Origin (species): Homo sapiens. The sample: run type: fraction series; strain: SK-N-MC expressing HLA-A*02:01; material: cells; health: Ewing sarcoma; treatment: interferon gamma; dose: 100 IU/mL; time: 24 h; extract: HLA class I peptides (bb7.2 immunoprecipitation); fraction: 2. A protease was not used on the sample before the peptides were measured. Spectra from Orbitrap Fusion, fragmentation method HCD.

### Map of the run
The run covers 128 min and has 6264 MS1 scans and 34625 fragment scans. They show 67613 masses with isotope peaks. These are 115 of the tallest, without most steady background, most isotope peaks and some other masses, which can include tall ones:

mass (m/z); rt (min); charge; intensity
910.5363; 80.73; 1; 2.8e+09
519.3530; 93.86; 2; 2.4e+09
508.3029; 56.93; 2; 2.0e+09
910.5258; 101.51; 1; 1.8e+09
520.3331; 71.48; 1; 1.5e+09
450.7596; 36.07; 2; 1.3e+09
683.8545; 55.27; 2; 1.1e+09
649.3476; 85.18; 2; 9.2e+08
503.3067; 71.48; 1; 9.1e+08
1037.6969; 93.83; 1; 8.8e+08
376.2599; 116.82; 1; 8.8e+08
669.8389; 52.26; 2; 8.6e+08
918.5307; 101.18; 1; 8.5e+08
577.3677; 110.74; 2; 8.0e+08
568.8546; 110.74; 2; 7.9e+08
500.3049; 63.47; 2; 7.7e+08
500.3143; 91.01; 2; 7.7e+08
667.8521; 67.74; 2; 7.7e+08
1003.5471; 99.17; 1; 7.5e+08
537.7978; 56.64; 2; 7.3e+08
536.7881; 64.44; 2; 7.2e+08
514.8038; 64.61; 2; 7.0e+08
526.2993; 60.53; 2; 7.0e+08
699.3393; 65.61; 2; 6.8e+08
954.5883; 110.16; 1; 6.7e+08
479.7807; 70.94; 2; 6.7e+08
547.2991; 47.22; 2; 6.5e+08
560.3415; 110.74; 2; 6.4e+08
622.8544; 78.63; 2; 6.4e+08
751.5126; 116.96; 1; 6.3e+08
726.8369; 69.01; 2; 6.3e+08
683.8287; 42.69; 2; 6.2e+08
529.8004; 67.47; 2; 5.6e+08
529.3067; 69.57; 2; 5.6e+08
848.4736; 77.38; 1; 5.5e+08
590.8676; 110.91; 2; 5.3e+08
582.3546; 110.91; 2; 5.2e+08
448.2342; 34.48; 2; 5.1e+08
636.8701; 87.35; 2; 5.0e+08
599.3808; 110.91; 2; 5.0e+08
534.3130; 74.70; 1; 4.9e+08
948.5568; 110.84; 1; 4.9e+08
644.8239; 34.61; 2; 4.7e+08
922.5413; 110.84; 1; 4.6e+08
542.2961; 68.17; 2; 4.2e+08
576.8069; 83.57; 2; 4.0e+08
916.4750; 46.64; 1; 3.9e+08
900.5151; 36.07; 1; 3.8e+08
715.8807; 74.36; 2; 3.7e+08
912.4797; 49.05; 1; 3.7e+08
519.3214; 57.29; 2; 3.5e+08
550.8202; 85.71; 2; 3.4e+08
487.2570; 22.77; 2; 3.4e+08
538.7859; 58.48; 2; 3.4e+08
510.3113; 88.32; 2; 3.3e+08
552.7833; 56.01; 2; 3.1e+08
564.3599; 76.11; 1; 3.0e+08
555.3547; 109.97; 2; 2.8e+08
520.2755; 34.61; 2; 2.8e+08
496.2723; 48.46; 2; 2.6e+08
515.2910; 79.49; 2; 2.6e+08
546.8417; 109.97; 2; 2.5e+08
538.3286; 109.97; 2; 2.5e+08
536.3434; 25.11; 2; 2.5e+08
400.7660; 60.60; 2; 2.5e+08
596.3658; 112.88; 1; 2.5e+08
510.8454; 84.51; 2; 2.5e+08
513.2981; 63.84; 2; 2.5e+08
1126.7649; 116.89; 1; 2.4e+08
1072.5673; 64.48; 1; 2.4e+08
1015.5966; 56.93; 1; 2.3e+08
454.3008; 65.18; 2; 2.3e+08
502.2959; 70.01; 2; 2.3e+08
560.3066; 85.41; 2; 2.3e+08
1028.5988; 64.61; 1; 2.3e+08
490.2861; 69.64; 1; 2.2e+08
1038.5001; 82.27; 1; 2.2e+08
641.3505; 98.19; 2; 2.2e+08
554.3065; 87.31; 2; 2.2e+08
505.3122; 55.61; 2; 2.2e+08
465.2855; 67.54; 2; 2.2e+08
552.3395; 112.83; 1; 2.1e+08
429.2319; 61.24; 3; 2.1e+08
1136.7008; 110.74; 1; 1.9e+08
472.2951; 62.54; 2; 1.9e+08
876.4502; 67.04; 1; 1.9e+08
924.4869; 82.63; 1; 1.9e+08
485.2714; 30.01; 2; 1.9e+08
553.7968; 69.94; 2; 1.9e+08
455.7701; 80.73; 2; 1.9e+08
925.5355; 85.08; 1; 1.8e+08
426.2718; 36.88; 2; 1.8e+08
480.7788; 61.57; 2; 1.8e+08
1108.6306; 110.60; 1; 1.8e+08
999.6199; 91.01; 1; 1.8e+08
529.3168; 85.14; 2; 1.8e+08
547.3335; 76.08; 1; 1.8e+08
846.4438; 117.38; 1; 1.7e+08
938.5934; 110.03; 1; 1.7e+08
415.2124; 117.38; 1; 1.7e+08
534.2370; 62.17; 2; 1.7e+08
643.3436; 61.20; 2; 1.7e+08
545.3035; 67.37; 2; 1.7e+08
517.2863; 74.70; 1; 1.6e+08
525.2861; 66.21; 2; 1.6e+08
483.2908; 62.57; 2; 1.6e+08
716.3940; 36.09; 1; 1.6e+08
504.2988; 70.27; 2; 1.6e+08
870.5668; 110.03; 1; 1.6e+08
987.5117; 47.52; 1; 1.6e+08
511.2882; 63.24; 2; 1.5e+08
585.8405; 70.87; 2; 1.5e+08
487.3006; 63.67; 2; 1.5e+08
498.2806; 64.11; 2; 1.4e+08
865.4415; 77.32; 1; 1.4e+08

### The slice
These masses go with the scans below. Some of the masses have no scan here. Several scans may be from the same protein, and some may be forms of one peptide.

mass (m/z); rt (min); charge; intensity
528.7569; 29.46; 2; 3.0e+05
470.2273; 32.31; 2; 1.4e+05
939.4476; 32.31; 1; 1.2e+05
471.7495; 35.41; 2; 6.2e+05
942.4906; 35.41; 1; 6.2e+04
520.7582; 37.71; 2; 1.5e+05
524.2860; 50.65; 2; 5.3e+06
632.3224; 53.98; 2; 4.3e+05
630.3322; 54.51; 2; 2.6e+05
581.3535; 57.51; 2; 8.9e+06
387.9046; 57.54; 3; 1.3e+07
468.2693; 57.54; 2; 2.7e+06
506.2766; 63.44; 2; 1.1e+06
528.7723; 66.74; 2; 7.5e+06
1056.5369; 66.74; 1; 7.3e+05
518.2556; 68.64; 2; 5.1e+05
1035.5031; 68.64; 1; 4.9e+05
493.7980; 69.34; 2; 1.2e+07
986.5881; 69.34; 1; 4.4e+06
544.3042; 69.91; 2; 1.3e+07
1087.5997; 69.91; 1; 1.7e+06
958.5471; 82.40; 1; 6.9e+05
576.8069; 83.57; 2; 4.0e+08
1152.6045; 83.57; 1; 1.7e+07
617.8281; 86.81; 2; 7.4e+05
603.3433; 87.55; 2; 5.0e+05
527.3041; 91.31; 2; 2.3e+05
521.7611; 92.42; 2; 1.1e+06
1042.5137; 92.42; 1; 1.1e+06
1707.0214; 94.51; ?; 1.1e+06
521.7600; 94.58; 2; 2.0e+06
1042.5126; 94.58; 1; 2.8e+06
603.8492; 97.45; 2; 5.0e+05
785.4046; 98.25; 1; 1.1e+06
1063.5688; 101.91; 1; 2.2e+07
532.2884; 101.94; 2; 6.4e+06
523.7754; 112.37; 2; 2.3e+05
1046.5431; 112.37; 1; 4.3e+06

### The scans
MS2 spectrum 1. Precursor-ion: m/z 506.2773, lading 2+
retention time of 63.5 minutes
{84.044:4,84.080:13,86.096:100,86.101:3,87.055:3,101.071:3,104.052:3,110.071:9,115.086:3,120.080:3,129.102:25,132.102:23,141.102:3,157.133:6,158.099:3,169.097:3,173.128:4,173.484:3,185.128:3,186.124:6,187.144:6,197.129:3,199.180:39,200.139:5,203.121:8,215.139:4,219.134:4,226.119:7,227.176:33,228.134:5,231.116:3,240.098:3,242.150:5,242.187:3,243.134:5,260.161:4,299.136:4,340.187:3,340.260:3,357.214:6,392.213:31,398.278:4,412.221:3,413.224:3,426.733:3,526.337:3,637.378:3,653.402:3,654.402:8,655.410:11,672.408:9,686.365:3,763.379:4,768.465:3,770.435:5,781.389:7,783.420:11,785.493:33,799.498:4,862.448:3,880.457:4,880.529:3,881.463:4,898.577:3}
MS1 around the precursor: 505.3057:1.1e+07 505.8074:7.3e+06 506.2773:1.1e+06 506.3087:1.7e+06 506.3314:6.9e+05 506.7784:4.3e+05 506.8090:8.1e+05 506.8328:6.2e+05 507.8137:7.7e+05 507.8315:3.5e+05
Best candidate: none found

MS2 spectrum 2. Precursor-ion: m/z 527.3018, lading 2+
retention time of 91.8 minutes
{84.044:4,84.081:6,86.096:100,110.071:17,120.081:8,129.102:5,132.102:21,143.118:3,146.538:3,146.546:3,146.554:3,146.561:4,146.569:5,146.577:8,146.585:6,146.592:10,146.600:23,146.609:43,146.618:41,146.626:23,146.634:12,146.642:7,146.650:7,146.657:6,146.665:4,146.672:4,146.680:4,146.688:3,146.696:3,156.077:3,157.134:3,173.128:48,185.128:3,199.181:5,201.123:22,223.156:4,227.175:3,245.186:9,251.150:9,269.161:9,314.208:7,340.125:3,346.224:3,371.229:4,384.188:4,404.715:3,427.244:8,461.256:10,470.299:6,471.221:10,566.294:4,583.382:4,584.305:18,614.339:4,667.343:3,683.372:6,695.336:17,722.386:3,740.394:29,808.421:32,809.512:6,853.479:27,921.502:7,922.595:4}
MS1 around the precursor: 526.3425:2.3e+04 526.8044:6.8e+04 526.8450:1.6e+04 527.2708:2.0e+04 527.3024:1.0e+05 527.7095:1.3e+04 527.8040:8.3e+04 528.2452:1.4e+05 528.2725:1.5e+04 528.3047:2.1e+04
Best candidate: SLLGVLSDHL (0.99)
Peak identities: 132.102 y1; 269.161 y2; 384.188 y3; 471.221 y4; 584.305 y5; 683.372 y6; 740.394 y7; 853.479 y8; 427.244 y8^2+; 201.123 b2; 314.208 b3; 371.229 b4; 470.299 b5; 583.382 b6; 251.150 y2-18; 566.294 y5-18; 722.386 y7-18; 173.128 a2; 199.181 LL-28 internal; 227.175 LL internal; 340.125 SDH internal; 86.096 imm. L/I; 110.071 imm. H

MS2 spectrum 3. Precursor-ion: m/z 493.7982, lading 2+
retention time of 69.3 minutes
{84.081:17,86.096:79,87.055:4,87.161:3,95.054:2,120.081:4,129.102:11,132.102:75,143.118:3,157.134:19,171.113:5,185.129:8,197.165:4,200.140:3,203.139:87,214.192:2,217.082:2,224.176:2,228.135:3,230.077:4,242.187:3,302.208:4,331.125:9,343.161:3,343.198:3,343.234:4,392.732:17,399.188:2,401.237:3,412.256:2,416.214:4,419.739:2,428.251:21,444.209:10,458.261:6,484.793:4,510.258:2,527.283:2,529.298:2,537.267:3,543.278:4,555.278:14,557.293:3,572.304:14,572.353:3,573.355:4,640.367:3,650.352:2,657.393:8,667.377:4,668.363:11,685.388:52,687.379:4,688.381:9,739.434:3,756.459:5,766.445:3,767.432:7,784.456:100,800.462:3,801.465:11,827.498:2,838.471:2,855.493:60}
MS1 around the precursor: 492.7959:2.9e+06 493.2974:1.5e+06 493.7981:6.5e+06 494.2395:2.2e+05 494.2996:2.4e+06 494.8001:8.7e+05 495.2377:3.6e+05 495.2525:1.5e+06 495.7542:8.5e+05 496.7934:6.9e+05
Best candidate: KLTDNLVAL (0.99)
Peak identities: 132.102 y1; 203.139 y2; 302.208 y3; 242.187 b2; 343.234 b3; 458.261 b4; 572.304 b5; 685.388 b6; 343.198 b6^2+; 784.456 b7; 392.732 b7^2+; 855.493 b8; 428.251 b8^2+; 185.129 y2-18; 224.176 b2-18; 555.278 b5-17; 667.377 b6-18; 668.363 b6-17; 766.445 b7-18; 767.432 b7-17; 838.471 b8-17; 419.739 b8-17^2+; 214.192 a2; 657.393 a6; 756.459 a7; 827.498 a8; 484.793 precursor-18^2+; 143.118 VA-28 internal; 171.113 VA internal; 200.140 NL-28 internal; 217.082 TD internal; 228.135 NL internal; 230.077 DN internal; 331.125 TDN internal; 343.161 DNL internal; 444.209 LTDN internal; 84.081 imm. K-17; 86.096 imm. L/I; 87.055 imm. N

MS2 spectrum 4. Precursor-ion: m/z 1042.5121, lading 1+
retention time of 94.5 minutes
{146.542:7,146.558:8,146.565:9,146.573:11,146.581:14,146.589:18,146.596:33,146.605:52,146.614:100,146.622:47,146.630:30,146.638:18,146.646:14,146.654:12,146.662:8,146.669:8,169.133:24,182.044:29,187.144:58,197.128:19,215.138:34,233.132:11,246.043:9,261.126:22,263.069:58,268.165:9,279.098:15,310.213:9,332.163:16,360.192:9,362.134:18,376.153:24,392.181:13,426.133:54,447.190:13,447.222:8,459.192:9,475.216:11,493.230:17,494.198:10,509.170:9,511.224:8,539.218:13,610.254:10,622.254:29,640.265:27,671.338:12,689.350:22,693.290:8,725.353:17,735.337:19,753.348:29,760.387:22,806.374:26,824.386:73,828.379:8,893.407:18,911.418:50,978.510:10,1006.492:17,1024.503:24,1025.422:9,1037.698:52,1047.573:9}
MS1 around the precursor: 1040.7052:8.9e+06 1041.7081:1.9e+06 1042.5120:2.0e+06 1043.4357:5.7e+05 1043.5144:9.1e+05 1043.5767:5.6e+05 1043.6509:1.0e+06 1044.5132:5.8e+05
Best candidate: TLYDM[Oxidation]LASI (0.99)
Peak identities: 828.379 y7; 215.138 b2; 493.230 b4; 640.265 b5; 753.348 b6; 824.386 b7; 911.418 b8; 475.216 b4-18; 622.254 b5-18; 689.350 b6-64; 735.337 b6-18; 760.387 b7-64; 806.374 b7-18; 893.407 b8-18; 187.144 a2; 725.353 a6; 978.510 precursor-64; 1024.503 precursor-18; 332.163 M[Oxidation]LA internal; 376.153 DM[Oxidation]L internal; 392.181 LYD internal; 426.133 YDM[Oxidation] internal; 447.190 DM[Oxidation]LA internal; 539.218 LYDM[Oxidation] internal

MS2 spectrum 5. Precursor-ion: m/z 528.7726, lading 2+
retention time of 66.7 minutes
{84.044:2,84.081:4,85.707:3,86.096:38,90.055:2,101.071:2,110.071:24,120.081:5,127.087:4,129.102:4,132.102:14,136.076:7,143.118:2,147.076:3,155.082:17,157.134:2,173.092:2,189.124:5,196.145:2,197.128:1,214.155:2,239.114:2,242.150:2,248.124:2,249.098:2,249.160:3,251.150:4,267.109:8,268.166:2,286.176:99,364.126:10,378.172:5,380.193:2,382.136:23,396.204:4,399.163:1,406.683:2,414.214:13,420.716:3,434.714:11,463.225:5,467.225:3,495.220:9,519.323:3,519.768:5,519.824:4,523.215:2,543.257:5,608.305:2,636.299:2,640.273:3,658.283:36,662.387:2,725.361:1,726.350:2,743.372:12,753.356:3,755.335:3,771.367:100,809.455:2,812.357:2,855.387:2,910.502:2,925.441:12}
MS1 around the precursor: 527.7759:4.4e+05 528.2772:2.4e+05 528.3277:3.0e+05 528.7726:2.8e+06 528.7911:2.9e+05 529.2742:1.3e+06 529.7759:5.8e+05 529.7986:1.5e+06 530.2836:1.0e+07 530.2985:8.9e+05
Best candidate: YLHEDIPGL (0.99)
Peak identities: 132.102 y1; 189.124 y2; 286.176 y3; 414.214 b3; 543.257 b4; 658.283 b5; 771.367 b6; 434.714 b7^2+; 925.441 b8; 463.225 b8^2+; 268.166 y3-18; 396.204 b3-18; 640.273 b5-18; 753.356 b6-18; 249.160 a2; 743.372 a6; 519.768 precursor-18^2+; 127.087 PG-28 internal; 155.082 PG internal; 239.114 HE-28 internal; 249.098 HE-18 internal; 251.150 LH internal; 267.109 HE internal; 364.126 HED-18 internal; 380.193 LHE internal; 382.136 HED internal; 495.220 LHED internal; 84.044 imm. E-18; 86.096 imm. L/I; 110.071 imm. H; 136.076 imm. Y
Likely interfering peptide: KLYGSIFTGA, 2+, precursor 528.79. Ions: 90.055 y1; 147.076 y2; 248.124 y3; 662.387 b6; 809.455 b7; 910.502 b8

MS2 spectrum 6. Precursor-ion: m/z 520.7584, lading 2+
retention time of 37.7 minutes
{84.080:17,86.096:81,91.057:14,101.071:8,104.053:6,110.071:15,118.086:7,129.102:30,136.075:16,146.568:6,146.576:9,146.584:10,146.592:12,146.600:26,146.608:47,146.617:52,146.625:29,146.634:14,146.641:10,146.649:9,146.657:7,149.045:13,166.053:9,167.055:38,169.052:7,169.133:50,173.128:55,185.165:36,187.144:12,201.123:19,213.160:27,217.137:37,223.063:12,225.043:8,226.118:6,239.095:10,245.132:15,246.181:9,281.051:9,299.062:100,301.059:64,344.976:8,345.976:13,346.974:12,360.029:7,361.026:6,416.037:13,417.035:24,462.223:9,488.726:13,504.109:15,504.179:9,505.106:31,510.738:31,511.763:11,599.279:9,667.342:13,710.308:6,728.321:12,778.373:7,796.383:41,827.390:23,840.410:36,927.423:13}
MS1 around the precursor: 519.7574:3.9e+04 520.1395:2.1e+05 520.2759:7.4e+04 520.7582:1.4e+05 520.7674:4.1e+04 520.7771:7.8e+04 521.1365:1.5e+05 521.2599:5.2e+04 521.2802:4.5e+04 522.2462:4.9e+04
Best candidate: LMEGSYNKV (0.99)
Peak identities: 118.086 y1; 246.181 y2; 667.342 y6; 796.383 y7; 927.423 y8; 245.132 b2; 462.223 b8^2+; 778.373 y7-18; 217.137 a2; 84.080 imm. K-17; 86.096 imm. L/I; 104.053 imm. M; 136.075 imm. Y

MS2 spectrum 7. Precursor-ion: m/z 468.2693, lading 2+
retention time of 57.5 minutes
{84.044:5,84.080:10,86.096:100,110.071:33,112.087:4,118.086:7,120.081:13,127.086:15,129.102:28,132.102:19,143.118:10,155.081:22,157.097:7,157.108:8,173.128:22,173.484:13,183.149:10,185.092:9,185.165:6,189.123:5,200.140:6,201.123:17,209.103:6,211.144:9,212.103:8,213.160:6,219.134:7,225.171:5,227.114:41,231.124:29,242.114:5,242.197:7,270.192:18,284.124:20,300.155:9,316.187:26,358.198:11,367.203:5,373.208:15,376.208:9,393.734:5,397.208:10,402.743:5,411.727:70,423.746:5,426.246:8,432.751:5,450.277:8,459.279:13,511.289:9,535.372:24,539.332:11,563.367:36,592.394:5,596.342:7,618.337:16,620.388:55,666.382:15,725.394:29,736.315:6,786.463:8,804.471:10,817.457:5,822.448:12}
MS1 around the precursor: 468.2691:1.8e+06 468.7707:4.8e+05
Best candidate: LPGELAKHA (0.99)
Peak identities: 227.114 y2; 426.246 y4; 539.332 y5; 725.394 y7; 822.448 y8; 411.727 y8^2+; 211.144 b2; 397.208 b4; 423.746 b8^2+; 209.103 y2-18; 183.149 a2; 284.124 PGE internal; 300.155 GEL internal; 596.342 PGELAK internal; 84.044 imm. E-18; 84.080 imm. K-17; 86.096 imm. L/I; 110.071 imm. H

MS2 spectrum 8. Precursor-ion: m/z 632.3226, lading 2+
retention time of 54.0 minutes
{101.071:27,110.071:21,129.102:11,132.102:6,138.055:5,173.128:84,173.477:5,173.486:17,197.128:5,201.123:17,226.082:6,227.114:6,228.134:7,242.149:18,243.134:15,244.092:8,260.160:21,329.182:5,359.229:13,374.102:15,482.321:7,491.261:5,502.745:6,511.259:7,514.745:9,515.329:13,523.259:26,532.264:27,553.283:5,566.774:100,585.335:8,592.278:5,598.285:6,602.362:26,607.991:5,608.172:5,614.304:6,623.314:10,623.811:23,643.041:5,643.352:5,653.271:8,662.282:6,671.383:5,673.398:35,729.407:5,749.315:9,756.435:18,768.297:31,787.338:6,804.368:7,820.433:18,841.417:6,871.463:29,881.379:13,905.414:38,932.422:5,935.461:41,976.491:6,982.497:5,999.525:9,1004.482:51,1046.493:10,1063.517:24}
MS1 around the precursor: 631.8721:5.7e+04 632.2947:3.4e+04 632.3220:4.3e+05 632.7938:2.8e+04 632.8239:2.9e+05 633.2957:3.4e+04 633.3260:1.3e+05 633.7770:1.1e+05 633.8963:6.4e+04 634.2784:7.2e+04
Best candidate: SLQDM[Oxidation]ASRVQL (0.99)
Peak identities: 132.102 y1; 260.160 y2; 359.229 y3; 515.329 y4; 602.362 y5; 673.398 y6; 820.433 y7; 935.461 y8; 1063.517 y9; 532.264 y9^2+; 201.123 b2; 329.182 b3; 662.282 b6; 749.315 b7; 905.414 b8; 1004.482 b9; 502.745 b9^2+; 566.774 b10^2+; 242.149 y2-18; 243.134 y2-17; 585.335 y5-17; 756.435 y7-64; 871.463 y8-64; 999.525 y9-64; 1046.493 y9-17; 523.259 y9-18^2+; 598.285 b6-64; 841.417 b8-64; 173.128 a2; 976.491 a9; 623.314 precursor-18^2+; 623.811 precursor-17^2+; 228.134 VQ internal; 244.092 QD internal; 101.071 imm. Q

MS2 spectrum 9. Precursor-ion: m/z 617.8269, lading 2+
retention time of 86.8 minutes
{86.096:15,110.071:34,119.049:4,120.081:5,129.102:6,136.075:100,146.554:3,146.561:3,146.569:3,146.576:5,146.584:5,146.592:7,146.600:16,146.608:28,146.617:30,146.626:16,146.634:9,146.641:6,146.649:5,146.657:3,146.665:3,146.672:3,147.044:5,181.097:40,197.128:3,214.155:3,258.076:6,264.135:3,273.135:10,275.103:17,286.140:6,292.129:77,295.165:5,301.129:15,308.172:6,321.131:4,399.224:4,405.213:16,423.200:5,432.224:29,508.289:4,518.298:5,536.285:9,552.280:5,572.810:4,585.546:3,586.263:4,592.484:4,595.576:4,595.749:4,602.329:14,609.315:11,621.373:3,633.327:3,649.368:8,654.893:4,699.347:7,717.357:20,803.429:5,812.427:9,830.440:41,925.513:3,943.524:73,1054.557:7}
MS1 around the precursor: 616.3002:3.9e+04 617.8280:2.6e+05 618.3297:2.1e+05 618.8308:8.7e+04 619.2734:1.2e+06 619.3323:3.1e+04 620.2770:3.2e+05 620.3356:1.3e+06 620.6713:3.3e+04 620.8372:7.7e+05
Best candidate: YQILDGIHYL (0.99)
Peak identities: 295.165 y2; 432.224 y3; 602.329 y5; 717.357 y6; 830.440 y7; 943.524 y8; 292.129 b2; 405.213 b3; 518.298 b4; 633.327 b5; 803.429 b7; 552.280 b9^2+; 699.347 y6-18; 812.427 y7-18; 925.513 y8-18; 1054.557 y9-17; 275.103 b2-17; 264.135 a2; 609.315 precursor-17^2+; 273.135 HY-28 internal; 286.140 LDG internal; 301.129 HY internal; 308.172 GIH internal; 399.224 ILDG internal; 423.200 DGIH internal; 86.096 imm. L/I; 110.071 imm. H; 136.075 imm. Y

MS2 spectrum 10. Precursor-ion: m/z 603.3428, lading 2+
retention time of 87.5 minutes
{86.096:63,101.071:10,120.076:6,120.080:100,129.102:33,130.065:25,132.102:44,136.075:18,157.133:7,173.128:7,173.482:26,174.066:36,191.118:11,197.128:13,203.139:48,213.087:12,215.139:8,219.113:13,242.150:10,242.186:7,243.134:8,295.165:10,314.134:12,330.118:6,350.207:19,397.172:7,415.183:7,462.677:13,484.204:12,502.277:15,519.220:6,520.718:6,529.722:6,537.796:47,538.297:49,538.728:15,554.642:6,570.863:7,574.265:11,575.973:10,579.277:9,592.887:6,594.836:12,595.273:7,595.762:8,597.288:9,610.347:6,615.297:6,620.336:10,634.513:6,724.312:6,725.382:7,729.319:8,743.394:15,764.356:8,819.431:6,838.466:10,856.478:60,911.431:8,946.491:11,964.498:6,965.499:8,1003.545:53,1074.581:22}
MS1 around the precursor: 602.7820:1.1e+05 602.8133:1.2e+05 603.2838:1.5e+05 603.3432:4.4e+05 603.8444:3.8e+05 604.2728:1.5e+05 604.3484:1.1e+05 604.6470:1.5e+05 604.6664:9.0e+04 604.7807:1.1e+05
Best candidate: KLPDTTSIFAL (0.95)
Peak identities: 132.102 y1; 203.139 y2; 350.207 y3; 964.498 y9; 242.186 b2; 743.394 b7; 856.478 b8; 1003.545 b9; 502.277 b9^2+; 1074.581 b10; 537.796 b10^2+; 946.491 y9-18; 725.382 b7-18; 838.466 b8-18; 191.118 FA-28 internal; 213.087 PD internal; 219.113 FA internal; 314.134 PDT internal; 415.183 PDTT internal; 615.297 PDTTSI internal; 86.096 imm. L/I; 120.080 imm. F; 538.297 b10^2+ isotope

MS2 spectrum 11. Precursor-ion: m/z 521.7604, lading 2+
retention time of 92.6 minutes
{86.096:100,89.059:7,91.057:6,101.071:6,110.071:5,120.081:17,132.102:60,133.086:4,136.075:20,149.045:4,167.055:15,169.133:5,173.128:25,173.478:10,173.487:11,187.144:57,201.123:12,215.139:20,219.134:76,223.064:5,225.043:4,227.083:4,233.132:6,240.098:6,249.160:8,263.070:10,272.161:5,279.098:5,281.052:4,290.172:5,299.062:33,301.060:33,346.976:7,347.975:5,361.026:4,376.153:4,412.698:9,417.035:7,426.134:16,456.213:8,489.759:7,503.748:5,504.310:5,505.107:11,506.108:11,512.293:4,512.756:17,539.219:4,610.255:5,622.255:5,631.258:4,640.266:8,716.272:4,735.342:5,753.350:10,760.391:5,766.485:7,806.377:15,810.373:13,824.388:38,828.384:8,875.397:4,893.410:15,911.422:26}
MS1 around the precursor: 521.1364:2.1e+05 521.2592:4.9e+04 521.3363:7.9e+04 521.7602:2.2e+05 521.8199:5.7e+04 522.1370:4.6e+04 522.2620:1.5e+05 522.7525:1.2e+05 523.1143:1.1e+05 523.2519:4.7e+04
Same neutral mass as scan 4, in a different charge state, but 2 min earlier. The peaks in common include scan 4's b2, b5, b6, b7, b8 and y7.
Best candidate: TLYDM[Oxidation]LASI (0.99)
Peak identities: 132.102 y1; 219.134 y2; 290.172 y3; 828.384 y7; 215.139 b2; 640.266 b5; 753.350 b6; 824.388 b7; 911.422 b8; 201.123 y2-18; 272.161 y3-18; 810.373 y7-18; 622.255 b5-18; 735.342 b6-18; 760.391 b7-64; 806.377 b7-18; 893.410 b8-18; 187.144 a2; 489.759 precursor-64^2+; 512.756 precursor-18^2+; 263.070 DM[Oxidation] internal; 279.098 YD internal; 376.153 DM[Oxidation]L internal; 426.134 YDM[Oxidation] internal; 539.219 LYDM[Oxidation] internal; 86.096 imm. L/I; 136.075 imm. Y

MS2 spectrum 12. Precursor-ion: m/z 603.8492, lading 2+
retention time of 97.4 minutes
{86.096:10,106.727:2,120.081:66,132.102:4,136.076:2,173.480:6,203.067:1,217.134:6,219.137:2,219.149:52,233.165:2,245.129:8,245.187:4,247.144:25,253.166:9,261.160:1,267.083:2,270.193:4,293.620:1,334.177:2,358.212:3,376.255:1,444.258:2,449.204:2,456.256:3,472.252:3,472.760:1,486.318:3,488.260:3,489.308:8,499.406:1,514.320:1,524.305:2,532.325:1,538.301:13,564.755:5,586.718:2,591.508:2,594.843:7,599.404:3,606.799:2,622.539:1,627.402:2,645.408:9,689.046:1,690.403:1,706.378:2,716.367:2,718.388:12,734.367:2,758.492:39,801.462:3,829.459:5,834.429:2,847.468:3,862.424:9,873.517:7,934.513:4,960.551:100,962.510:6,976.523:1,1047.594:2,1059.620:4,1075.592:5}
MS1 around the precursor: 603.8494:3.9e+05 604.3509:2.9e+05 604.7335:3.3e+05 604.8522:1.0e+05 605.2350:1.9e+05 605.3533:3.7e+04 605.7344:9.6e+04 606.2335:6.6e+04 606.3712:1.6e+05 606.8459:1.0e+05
Best candidate: FVSDLRPFLL (0.99)
Peak identities: 132.102 y1; 245.187 y2; 489.308 y4; 645.408 y5; 758.492 y6; 873.517 y7; 960.551 y8; 1059.620 y9; 247.144 b2; 334.177 b3; 449.204 b4; 718.388 b6; 962.510 b8; 1075.592 b9; 538.301 b9^2+; 219.149 a2; 934.513 a8; 1047.594 a9; 594.843 precursor-18^2+; 203.067 SD internal; 217.134 PF-28 internal; 233.165 FL-28 internal; 245.129 PF internal; 261.160 FL internal; 270.193 LR internal; 358.212 PFL internal; 472.252 SDLR internal; 86.096 imm. L/I; 120.081 imm. F

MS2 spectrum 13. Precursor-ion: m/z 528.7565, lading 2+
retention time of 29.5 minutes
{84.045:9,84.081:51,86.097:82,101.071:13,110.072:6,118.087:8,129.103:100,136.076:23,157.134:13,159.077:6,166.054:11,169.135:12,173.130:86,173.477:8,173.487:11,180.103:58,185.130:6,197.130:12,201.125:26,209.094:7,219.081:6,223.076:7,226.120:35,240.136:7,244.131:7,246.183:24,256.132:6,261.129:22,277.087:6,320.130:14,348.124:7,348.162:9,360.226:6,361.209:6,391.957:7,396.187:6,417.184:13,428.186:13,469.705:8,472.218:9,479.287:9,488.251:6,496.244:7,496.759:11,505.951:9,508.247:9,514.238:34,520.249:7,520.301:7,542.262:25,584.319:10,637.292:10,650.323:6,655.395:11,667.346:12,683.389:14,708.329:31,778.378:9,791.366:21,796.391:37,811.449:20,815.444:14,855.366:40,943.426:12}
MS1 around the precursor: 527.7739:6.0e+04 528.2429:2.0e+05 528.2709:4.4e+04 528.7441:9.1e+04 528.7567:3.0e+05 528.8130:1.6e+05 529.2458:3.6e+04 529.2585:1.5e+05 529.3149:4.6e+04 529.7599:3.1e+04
Relative to scan 6, the neutral mass is about 16.00 Da heavier. Shared peaks include that scan's y1, y2, y6 and y7. Shifted by that mass: scan 6's b2 to 261.129, y8 to 943.426.
Best candidate: LM[Oxidation]EGSYNKV (0.99)
Peak identities: 118.087 y1; 246.183 y2; 360.226 y3; 667.346 y6; 796.391 y7; 943.426 y8; 472.218 y8^2+; 261.129 b2; 650.323 y6-17; 778.378 y7-18; 197.130 b2-64; 496.759 precursor-64^2+; 520.249 precursor-17^2+; 84.045 imm. E-18; 84.081 imm. K-17; 86.097 imm. L/I; 136.076 imm. Y

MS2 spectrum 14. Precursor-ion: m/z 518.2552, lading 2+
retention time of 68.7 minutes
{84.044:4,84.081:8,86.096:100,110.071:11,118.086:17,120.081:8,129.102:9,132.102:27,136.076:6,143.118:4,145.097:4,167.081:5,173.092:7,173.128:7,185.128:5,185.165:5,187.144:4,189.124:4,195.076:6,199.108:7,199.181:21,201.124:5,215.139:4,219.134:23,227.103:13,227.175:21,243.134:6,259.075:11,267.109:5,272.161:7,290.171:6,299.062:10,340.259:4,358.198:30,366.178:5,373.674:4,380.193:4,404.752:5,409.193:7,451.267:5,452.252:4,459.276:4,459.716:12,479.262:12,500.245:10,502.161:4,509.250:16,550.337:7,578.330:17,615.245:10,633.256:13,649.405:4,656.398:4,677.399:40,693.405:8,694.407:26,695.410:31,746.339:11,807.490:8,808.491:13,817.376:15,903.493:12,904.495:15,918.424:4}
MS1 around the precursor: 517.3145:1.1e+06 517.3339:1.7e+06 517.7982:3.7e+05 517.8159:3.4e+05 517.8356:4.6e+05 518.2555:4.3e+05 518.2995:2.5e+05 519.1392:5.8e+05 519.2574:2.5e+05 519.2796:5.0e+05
Best candidate: EM[Oxidation]ENIIATV (0.99)
Peak identities: 118.086 y1; 219.134 y2; 290.171 y3; 633.256 b5; 746.339 b6; 817.376 b7; 918.424 b8; 201.124 y2-18; 272.161 y3-18; 259.075 b2-18; 502.161 b4-18; 615.245 b5-18; 509.250 precursor-18^2+; 84.044 imm. E-18; 86.096 imm. L/I
Likely interfering peptide: VLEHVVPEL, 2+, precursor 517.80. Ions: 132.102 y1; 358.198 y3; 479.262 b4; 578.330 b5; 677.399 b6; 903.493 b8

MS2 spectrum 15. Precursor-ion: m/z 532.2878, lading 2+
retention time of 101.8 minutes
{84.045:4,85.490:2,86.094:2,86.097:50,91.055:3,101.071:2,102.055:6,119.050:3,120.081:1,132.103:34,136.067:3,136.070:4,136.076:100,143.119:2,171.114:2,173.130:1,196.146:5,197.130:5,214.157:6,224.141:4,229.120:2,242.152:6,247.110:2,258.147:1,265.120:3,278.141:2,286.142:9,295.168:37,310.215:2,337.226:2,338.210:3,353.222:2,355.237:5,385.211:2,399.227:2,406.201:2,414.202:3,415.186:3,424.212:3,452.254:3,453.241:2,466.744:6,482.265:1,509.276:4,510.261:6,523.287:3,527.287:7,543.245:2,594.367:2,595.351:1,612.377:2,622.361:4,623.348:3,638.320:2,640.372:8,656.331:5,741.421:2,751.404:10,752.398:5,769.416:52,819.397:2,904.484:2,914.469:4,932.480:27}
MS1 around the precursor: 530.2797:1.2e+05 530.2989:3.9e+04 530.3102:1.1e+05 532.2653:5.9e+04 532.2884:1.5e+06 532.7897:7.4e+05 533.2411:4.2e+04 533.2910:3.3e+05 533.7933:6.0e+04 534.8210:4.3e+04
Best candidate: QLIDGLEYL (0.99)
Peak identities: 132.103 y1; 295.168 y2; 424.212 y3; 242.152 b2; 355.237 b3; 527.287 b5; 640.372 b6; 769.416 b7; 932.480 b8; 406.201 y3-18; 224.141 b2-18; 337.226 b3-18; 338.210 b3-17; 452.254 b4-18; 453.241 b4-17; 509.276 b5-18; 510.261 b5-17; 622.361 b6-18; 623.348 b6-17; 751.404 b7-18; 914.469 b8-18; 101.071 a1; 214.157 a2; 612.377 a6; 741.421 a7; 904.484 a8; 523.287 precursor-18^2+; 143.119 GL-28 internal; 171.114 GL internal; 229.120 ID internal; 286.142 IDG internal; 399.227 LIDG internal; 415.186 DGLE internal; 84.045 imm. E-18; 86.097 imm. L/I; 102.055 imm. E; 136.076 imm. Y

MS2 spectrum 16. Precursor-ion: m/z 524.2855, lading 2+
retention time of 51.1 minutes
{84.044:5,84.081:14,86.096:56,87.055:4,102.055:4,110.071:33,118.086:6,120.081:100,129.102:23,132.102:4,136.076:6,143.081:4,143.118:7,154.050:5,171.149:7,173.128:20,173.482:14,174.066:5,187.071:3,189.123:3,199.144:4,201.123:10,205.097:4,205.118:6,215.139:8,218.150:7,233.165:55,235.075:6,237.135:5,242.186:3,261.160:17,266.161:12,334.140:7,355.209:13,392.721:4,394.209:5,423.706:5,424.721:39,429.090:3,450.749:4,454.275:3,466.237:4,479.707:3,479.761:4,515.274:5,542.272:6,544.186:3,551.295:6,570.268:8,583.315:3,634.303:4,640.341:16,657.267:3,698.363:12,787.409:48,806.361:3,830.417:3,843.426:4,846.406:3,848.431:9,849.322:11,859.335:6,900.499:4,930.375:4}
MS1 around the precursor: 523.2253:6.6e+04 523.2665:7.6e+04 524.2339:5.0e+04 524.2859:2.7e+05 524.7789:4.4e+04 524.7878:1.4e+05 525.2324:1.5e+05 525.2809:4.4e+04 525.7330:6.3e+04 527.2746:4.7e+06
Best candidate: FLFGEVHKA (0.98)
Peak identities: 218.150 y2; 355.209 y3; 454.275 y4; 583.315 y5; 640.341 y6; 787.409 y7; 394.209 y7^2+; 900.499 y8; 450.749 y8^2+; 261.160 b2; 830.417 b7; 479.761 b8^2+; 201.123 y2-17; 233.165 a2; 515.274 precursor-18^2+; 187.071 GE internal; 205.097 FG internal; 237.135 VH internal; 266.161 HK internal; 334.140 FGE internal; 84.044 imm. E-18; 84.081 imm. K-17; 86.096 imm. L/I; 102.055 imm. E; 110.071 imm. H; 120.081 imm. F

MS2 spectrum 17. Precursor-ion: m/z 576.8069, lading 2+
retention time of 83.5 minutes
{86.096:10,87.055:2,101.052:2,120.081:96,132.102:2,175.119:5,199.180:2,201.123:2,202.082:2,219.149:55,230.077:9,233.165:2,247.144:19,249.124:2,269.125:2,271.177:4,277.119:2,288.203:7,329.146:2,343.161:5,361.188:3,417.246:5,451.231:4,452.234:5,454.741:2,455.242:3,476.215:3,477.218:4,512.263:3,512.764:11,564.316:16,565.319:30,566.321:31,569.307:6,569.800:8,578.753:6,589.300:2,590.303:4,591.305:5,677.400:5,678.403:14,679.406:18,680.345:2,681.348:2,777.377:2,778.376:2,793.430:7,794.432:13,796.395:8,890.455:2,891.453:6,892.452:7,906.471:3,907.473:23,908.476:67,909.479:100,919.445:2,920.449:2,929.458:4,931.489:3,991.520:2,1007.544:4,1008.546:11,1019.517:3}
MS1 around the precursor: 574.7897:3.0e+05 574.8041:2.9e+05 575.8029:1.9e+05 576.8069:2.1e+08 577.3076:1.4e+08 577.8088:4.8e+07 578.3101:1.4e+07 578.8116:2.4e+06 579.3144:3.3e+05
Best candidate: FVNDIFERI (0.99)
Peak identities: 132.102 y1; 288.203 y2; 417.246 y3; 564.316 y4; 677.400 y5; 906.471 y7; 247.144 b2; 361.188 b3; 476.215 b4; 589.300 b5; 271.177 y2-17; 219.149 a2; 329.146 VND internal; 343.161 NDI internal; 86.096 imm. L/I; 87.055 imm. N; 120.081 imm. F

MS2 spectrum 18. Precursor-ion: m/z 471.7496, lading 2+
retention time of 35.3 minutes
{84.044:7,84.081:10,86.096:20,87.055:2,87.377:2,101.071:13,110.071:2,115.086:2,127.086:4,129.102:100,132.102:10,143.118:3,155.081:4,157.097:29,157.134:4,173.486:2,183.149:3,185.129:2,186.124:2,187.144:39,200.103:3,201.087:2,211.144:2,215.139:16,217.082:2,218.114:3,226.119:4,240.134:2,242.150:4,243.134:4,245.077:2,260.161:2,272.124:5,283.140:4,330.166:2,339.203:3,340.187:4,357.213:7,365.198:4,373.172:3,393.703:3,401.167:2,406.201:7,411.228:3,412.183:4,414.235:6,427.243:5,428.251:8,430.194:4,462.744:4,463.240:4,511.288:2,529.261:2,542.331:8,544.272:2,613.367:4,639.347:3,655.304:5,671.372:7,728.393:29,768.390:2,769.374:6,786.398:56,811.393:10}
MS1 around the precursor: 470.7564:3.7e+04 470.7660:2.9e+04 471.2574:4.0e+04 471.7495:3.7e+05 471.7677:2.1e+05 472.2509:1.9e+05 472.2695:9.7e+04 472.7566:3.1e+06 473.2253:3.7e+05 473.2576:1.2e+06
Best candidate: GVDEKGPQL (0.99)
Peak identities: 132.102 y1; 260.161 y2; 357.213 y3; 414.235 y4; 542.331 y5; 671.372 y6; 786.398 y7; 393.703 y7^2+; 157.097 b2; 272.124 b3; 401.167 b4; 529.261 b5; 811.393 b8; 406.201 b8^2+; 242.150 y2-18; 243.134 y2-17; 339.203 y3-18; 340.187 y3-17; 768.390 y7-18; 769.374 y7-17; 129.102 a2; 373.172 a4; 462.744 precursor-18^2+; 127.086 GP-28 internal; 155.081 GP internal; 186.124 KG internal; 217.082 DE-28 internal; 226.119 PQ internal; 245.077 DE internal; 283.140 GPQ internal; 430.194 DEKG internal; 84.044 imm. E-18; 84.081 imm. K-17; 86.096 imm. L/I; 101.071 imm. Q
Likely interfering peptide: TLDGKPLQA, 2+, precursor 471.77. Ions: 215.139 b2; 218.114 y2; 330.166 b3; 428.251 y4; 613.367 y6; 728.393 y7

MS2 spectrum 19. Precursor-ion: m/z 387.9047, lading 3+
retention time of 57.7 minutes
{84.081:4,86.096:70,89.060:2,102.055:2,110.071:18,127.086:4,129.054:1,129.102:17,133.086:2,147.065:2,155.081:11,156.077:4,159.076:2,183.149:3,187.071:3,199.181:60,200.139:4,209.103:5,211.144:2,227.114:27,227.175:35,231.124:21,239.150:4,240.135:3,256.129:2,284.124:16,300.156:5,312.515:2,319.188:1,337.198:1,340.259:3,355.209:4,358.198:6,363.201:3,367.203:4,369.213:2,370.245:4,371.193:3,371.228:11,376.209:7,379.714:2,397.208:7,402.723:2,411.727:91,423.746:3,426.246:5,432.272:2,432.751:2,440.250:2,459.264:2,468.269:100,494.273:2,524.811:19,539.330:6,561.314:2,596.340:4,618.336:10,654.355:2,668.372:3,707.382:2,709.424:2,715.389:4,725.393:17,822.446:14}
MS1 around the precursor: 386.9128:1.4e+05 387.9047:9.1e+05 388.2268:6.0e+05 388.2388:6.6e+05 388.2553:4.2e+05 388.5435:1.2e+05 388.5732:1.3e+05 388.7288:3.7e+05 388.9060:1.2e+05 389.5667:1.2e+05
Compared with scan 7, the neutral mass is about 226.17 Da heavier. Recurring here: that scan's y2, y4, y5, y7, y8 and y8^2+.
Best candidate: LLLPGELAKHA (0.99)
Peak identities: 227.114 y2; 355.209 y3; 426.246 y4; 539.330 y5; 668.372 y6; 725.393 y7; 363.201 y7^2+; 822.446 y8; 411.727 y8^2+; 468.269 y9^2+; 312.515 y9^3+; 524.811 y10^2+; 227.175 b2; 340.259 b3; 209.103 y2-18; 337.198 y3-18; 707.382 y7-18; 402.723 y8-18^2+; 459.264 y9-18^2+; 199.181 a2; 127.086 PG-28 internal; 155.081 PG internal; 159.076 GE-28 internal; 183.149 LP-28 internal; 187.071 GE internal; 200.139 AK internal; 211.144 LP internal; 284.124 PGE internal; 300.156 GEL internal; 371.193 GELA internal; 397.208 LPGE internal; 596.340 PGELAK internal; 84.081 imm. K-17; 86.096 imm. L/I; 102.055 imm. E; 110.071 imm. H

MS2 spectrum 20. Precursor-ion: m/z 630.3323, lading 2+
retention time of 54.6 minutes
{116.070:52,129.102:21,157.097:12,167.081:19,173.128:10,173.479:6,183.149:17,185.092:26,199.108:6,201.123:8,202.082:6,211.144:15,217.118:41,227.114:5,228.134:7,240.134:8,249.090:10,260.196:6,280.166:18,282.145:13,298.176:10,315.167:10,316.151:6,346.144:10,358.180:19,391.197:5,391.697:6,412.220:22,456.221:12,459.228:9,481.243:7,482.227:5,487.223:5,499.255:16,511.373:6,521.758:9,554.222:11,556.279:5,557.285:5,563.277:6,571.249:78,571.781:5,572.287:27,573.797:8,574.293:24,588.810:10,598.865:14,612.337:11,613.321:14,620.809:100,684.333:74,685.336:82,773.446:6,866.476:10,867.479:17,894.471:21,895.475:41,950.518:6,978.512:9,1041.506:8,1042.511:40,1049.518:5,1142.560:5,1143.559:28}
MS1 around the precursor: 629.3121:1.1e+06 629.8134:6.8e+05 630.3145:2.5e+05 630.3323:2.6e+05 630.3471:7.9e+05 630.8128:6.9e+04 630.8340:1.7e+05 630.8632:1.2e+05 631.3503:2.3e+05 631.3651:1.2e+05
Best candidate: PLM[Oxidation]EPSSIEKI (0.40)
Peak identities: 260.196 y2; 773.446 y7; 1049.518 y9; 211.144 b2; 358.180 b3; 487.223 b4; 183.149 a2; 459.228 a4
Likely interfering peptide: RSPDDIPLM[Oxidation]TP, 2+, precursor 629.31. Ions: 116.070 y1; 217.118 y2; 456.221 b4; 571.249 b5; 574.293 y5; 684.333 b6; 894.471 b8; 1041.506 b9

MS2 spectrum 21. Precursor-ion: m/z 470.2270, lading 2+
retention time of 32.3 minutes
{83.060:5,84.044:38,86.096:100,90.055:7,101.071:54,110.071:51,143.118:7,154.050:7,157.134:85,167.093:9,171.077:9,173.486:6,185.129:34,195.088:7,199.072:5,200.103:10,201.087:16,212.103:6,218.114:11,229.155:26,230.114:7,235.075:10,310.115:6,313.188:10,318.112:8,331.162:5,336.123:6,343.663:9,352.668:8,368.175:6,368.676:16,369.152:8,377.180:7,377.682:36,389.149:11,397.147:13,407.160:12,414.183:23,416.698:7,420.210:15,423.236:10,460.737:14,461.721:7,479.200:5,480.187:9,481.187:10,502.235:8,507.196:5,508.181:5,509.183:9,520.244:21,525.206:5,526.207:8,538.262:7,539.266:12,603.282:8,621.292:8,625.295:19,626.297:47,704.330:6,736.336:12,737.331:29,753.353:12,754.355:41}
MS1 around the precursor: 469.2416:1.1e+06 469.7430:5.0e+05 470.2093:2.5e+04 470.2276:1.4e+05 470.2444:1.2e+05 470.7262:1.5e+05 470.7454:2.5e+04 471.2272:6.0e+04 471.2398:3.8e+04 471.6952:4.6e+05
Best candidate: SM[Oxidation]TAITTQA (0.99)
Peak identities: 90.055 y1; 218.114 y2; 420.210 y4; 235.075 b2; 336.123 b3; 407.160 b4; 520.244 b5; 621.292 b6; 200.103 y2-18; 201.087 y2-17; 171.077 b2-64; 318.112 b3-18; 389.149 b4-18; 502.235 b5-18; 603.282 b6-18; 704.330 b7-18; 331.162 TTQ internal; 84.044 imm. Q-17; 86.096 imm. L/I; 101.071 imm. Q

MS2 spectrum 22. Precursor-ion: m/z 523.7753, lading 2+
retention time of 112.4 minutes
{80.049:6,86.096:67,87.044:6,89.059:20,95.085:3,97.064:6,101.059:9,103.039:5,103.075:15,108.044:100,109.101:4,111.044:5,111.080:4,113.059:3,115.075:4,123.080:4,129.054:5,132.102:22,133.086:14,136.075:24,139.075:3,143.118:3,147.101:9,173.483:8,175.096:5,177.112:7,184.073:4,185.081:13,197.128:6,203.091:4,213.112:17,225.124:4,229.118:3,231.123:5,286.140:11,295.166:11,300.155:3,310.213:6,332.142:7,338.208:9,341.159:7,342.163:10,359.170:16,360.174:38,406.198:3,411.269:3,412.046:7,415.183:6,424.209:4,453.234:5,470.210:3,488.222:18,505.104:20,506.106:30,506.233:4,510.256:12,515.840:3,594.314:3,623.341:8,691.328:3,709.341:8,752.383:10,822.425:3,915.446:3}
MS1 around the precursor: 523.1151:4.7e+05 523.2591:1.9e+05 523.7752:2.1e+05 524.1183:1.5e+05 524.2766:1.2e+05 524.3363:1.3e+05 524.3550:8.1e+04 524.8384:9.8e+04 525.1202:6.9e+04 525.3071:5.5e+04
Against scan 15, this peptide measures about 17.02 Da lighter. Recurring here: scan 15's y1, y2 and y3. Moved by the same mass: scan 15's b2 to 225.124, b3 to 338.208, b5 to 510.256, b6 to 623.341, b7 to 752.383.
Best candidate: [Gln->pyro-Glu]-QLIDGLEYL (0.99)
Peak identities: 132.102 y1; 295.166 y2; 424.209 y3; 594.314 y5; 709.341 y6; 822.425 y7; 225.124 b2; 338.208 b3; 453.234 b4; 510.256 b5; 623.341 b6; 752.383 b7; 915.446 b8; 406.198 y3-18; 691.328 y6-18; 197.128 a2; 310.213 a3; 286.140 IDG internal; 300.155 GLE internal; 415.183 DGLE internal; 86.096 imm. L/I; 136.075 imm. Y

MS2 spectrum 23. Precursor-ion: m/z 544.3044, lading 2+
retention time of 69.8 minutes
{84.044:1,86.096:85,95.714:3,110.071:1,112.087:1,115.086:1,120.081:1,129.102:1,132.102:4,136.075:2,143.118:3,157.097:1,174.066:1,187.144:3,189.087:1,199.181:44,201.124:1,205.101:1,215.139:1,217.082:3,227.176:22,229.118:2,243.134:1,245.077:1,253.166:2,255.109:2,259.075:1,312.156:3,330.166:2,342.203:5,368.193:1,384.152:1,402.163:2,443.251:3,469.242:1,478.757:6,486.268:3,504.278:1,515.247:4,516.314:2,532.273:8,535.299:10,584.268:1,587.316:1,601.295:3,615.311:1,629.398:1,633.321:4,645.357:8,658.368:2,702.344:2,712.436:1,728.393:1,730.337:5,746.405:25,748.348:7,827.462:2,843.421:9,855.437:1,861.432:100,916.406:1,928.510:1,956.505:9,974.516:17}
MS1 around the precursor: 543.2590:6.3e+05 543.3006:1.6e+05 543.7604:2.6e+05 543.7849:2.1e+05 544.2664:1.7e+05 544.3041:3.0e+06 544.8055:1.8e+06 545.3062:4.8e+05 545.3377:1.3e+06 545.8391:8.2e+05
Best candidate: LLDTIRDEI (0.99)
Peak identities: 132.102 y1; 532.273 y4; 645.357 y5; 746.405 y6; 861.432 y7; 974.516 y8; 227.176 b2; 342.203 b3; 443.251 b4; 712.436 b6; 827.462 b7; 956.505 b8; 478.757 b8^2+; 243.134 y2-18; 515.247 y4-17; 728.393 y6-18; 843.421 y7-18; 199.181 a2; 928.510 a8; 535.299 precursor-18^2+; 187.144 TI-28 internal; 189.087 DT-28 internal; 201.124 LD-28 internal; 215.139 TI internal; 217.082 DT internal; 229.118 LD internal; 245.077 DE internal; 312.156 LDT-18 internal; 330.166 LDT internal; 486.268 DTIR internal; 84.044 imm. E-18; 86.096 imm. L/I; 112.087 imm. R-17

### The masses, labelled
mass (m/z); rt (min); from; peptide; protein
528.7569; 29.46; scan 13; LM[Oxidation]EGSYNKV; PSMD8
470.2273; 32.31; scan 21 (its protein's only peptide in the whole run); SM[Oxidation]TAITTQA; RALGAPB (rests on one peptide)
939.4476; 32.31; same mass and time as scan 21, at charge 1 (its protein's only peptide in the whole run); SM[Oxidation]TAITTQA; RALGAPB (rests on one peptide)
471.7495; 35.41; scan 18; GVDEKGPQL; PSMA5
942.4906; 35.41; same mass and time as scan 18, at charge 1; GVDEKGPQL; PSMA5
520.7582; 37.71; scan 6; LMEGSYNKV; PSMD8
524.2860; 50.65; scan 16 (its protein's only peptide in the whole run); FLFGEVHKA; MCM10 (rests on one peptide)
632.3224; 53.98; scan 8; SLQDM[Oxidation]ASRVQL; COPS3
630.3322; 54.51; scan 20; PLM[Oxidation]EPSSIEKI (only a guess); PSMA5, if the peptide is right
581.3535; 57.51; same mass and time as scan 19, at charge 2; LLLPGELAKHA; H2BC5 (or a close relative)
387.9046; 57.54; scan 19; LLLPGELAKHA; H2BC5 (or a close relative)
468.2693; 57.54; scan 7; LPGELAKHA; H2BC5 (or a close relative)
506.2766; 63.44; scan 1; no label; -
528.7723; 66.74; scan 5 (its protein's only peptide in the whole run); YLHEDIPGL; ACVR2A (rests on one peptide)
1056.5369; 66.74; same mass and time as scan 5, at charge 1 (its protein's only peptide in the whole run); YLHEDIPGL; ACVR2A (rests on one peptide)
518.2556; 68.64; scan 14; EM[Oxidation]ENIIATV; ASCC3
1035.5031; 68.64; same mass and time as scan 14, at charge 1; EM[Oxidation]ENIIATV; ASCC3
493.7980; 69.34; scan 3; KLTDNLVAL; CDK16
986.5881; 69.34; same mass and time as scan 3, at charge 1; KLTDNLVAL; CDK16
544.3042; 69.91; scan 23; LLDTIRDEI; PSMD8
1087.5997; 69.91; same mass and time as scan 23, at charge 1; LLDTIRDEI; PSMD8
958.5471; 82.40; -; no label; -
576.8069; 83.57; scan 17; FVNDIFERI; H2BC5 (or a close relative)
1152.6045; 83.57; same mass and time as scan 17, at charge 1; FVNDIFERI; H2BC5 (or a close relative)
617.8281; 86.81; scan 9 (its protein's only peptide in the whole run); YQILDGIHYL; CDK8 (or a close relative) (rests on one peptide)
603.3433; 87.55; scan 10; KLPDTTSIFAL; CDK16
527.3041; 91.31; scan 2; SLLGVLSDHL; ASCC3
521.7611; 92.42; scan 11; TLYDM[Oxidation]LASI; ASCC3
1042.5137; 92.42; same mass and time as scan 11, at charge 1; TLYDM[Oxidation]LASI; ASCC3
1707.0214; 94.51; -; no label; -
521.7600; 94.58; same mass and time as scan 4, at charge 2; TLYDM[Oxidation]LASI; ASCC3
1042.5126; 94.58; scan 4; TLYDM[Oxidation]LASI; ASCC3
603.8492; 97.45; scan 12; FVSDLRPFLL; TOPORS
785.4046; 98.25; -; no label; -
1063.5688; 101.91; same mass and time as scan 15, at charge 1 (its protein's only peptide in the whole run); QLIDGLEYL; STK11 (rests on one peptide)
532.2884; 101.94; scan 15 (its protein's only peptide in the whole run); QLIDGLEYL; STK11 (rests on one peptide)
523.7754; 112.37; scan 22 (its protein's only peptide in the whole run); [Gln->pyro-Glu]-QLIDGLEYL; STK11 (rests on one peptide)
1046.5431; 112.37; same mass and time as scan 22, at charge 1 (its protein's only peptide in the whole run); [Gln->pyro-Glu]-QLIDGLEYL; STK11 (rests on one peptide)

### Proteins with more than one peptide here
- Scans 2, 4, 11 and 14: 3 peptides of Activating signal cointegrator 1 complex subunit 3 (ASCC3, Q8N3C0). These scans cover residues 250-258, 1595-1603 and 1726-1735 of its 2202 residues.
- Scans 3 and 10: 2 peptides of Cyclin-dependent kinase 16 (CDK16, Q00536). These scans cover residues 185-193 and 455-465 of its 496 residues.
- Scans 6, 13 and 23: 2 peptides of 26S proteasome non-ATPase regulatory subunit 8 (PSMD8, P48556). These scans cover residues 236-244 and 263-271 of its 350 residues.
- Scans 7, 17 and 19: 3 peptides of Histone H2B type 1-D (H2BC5, P58876). These scans cover residues 66-74 and 101-111 of its 126 residues. Each could also come from a close relative.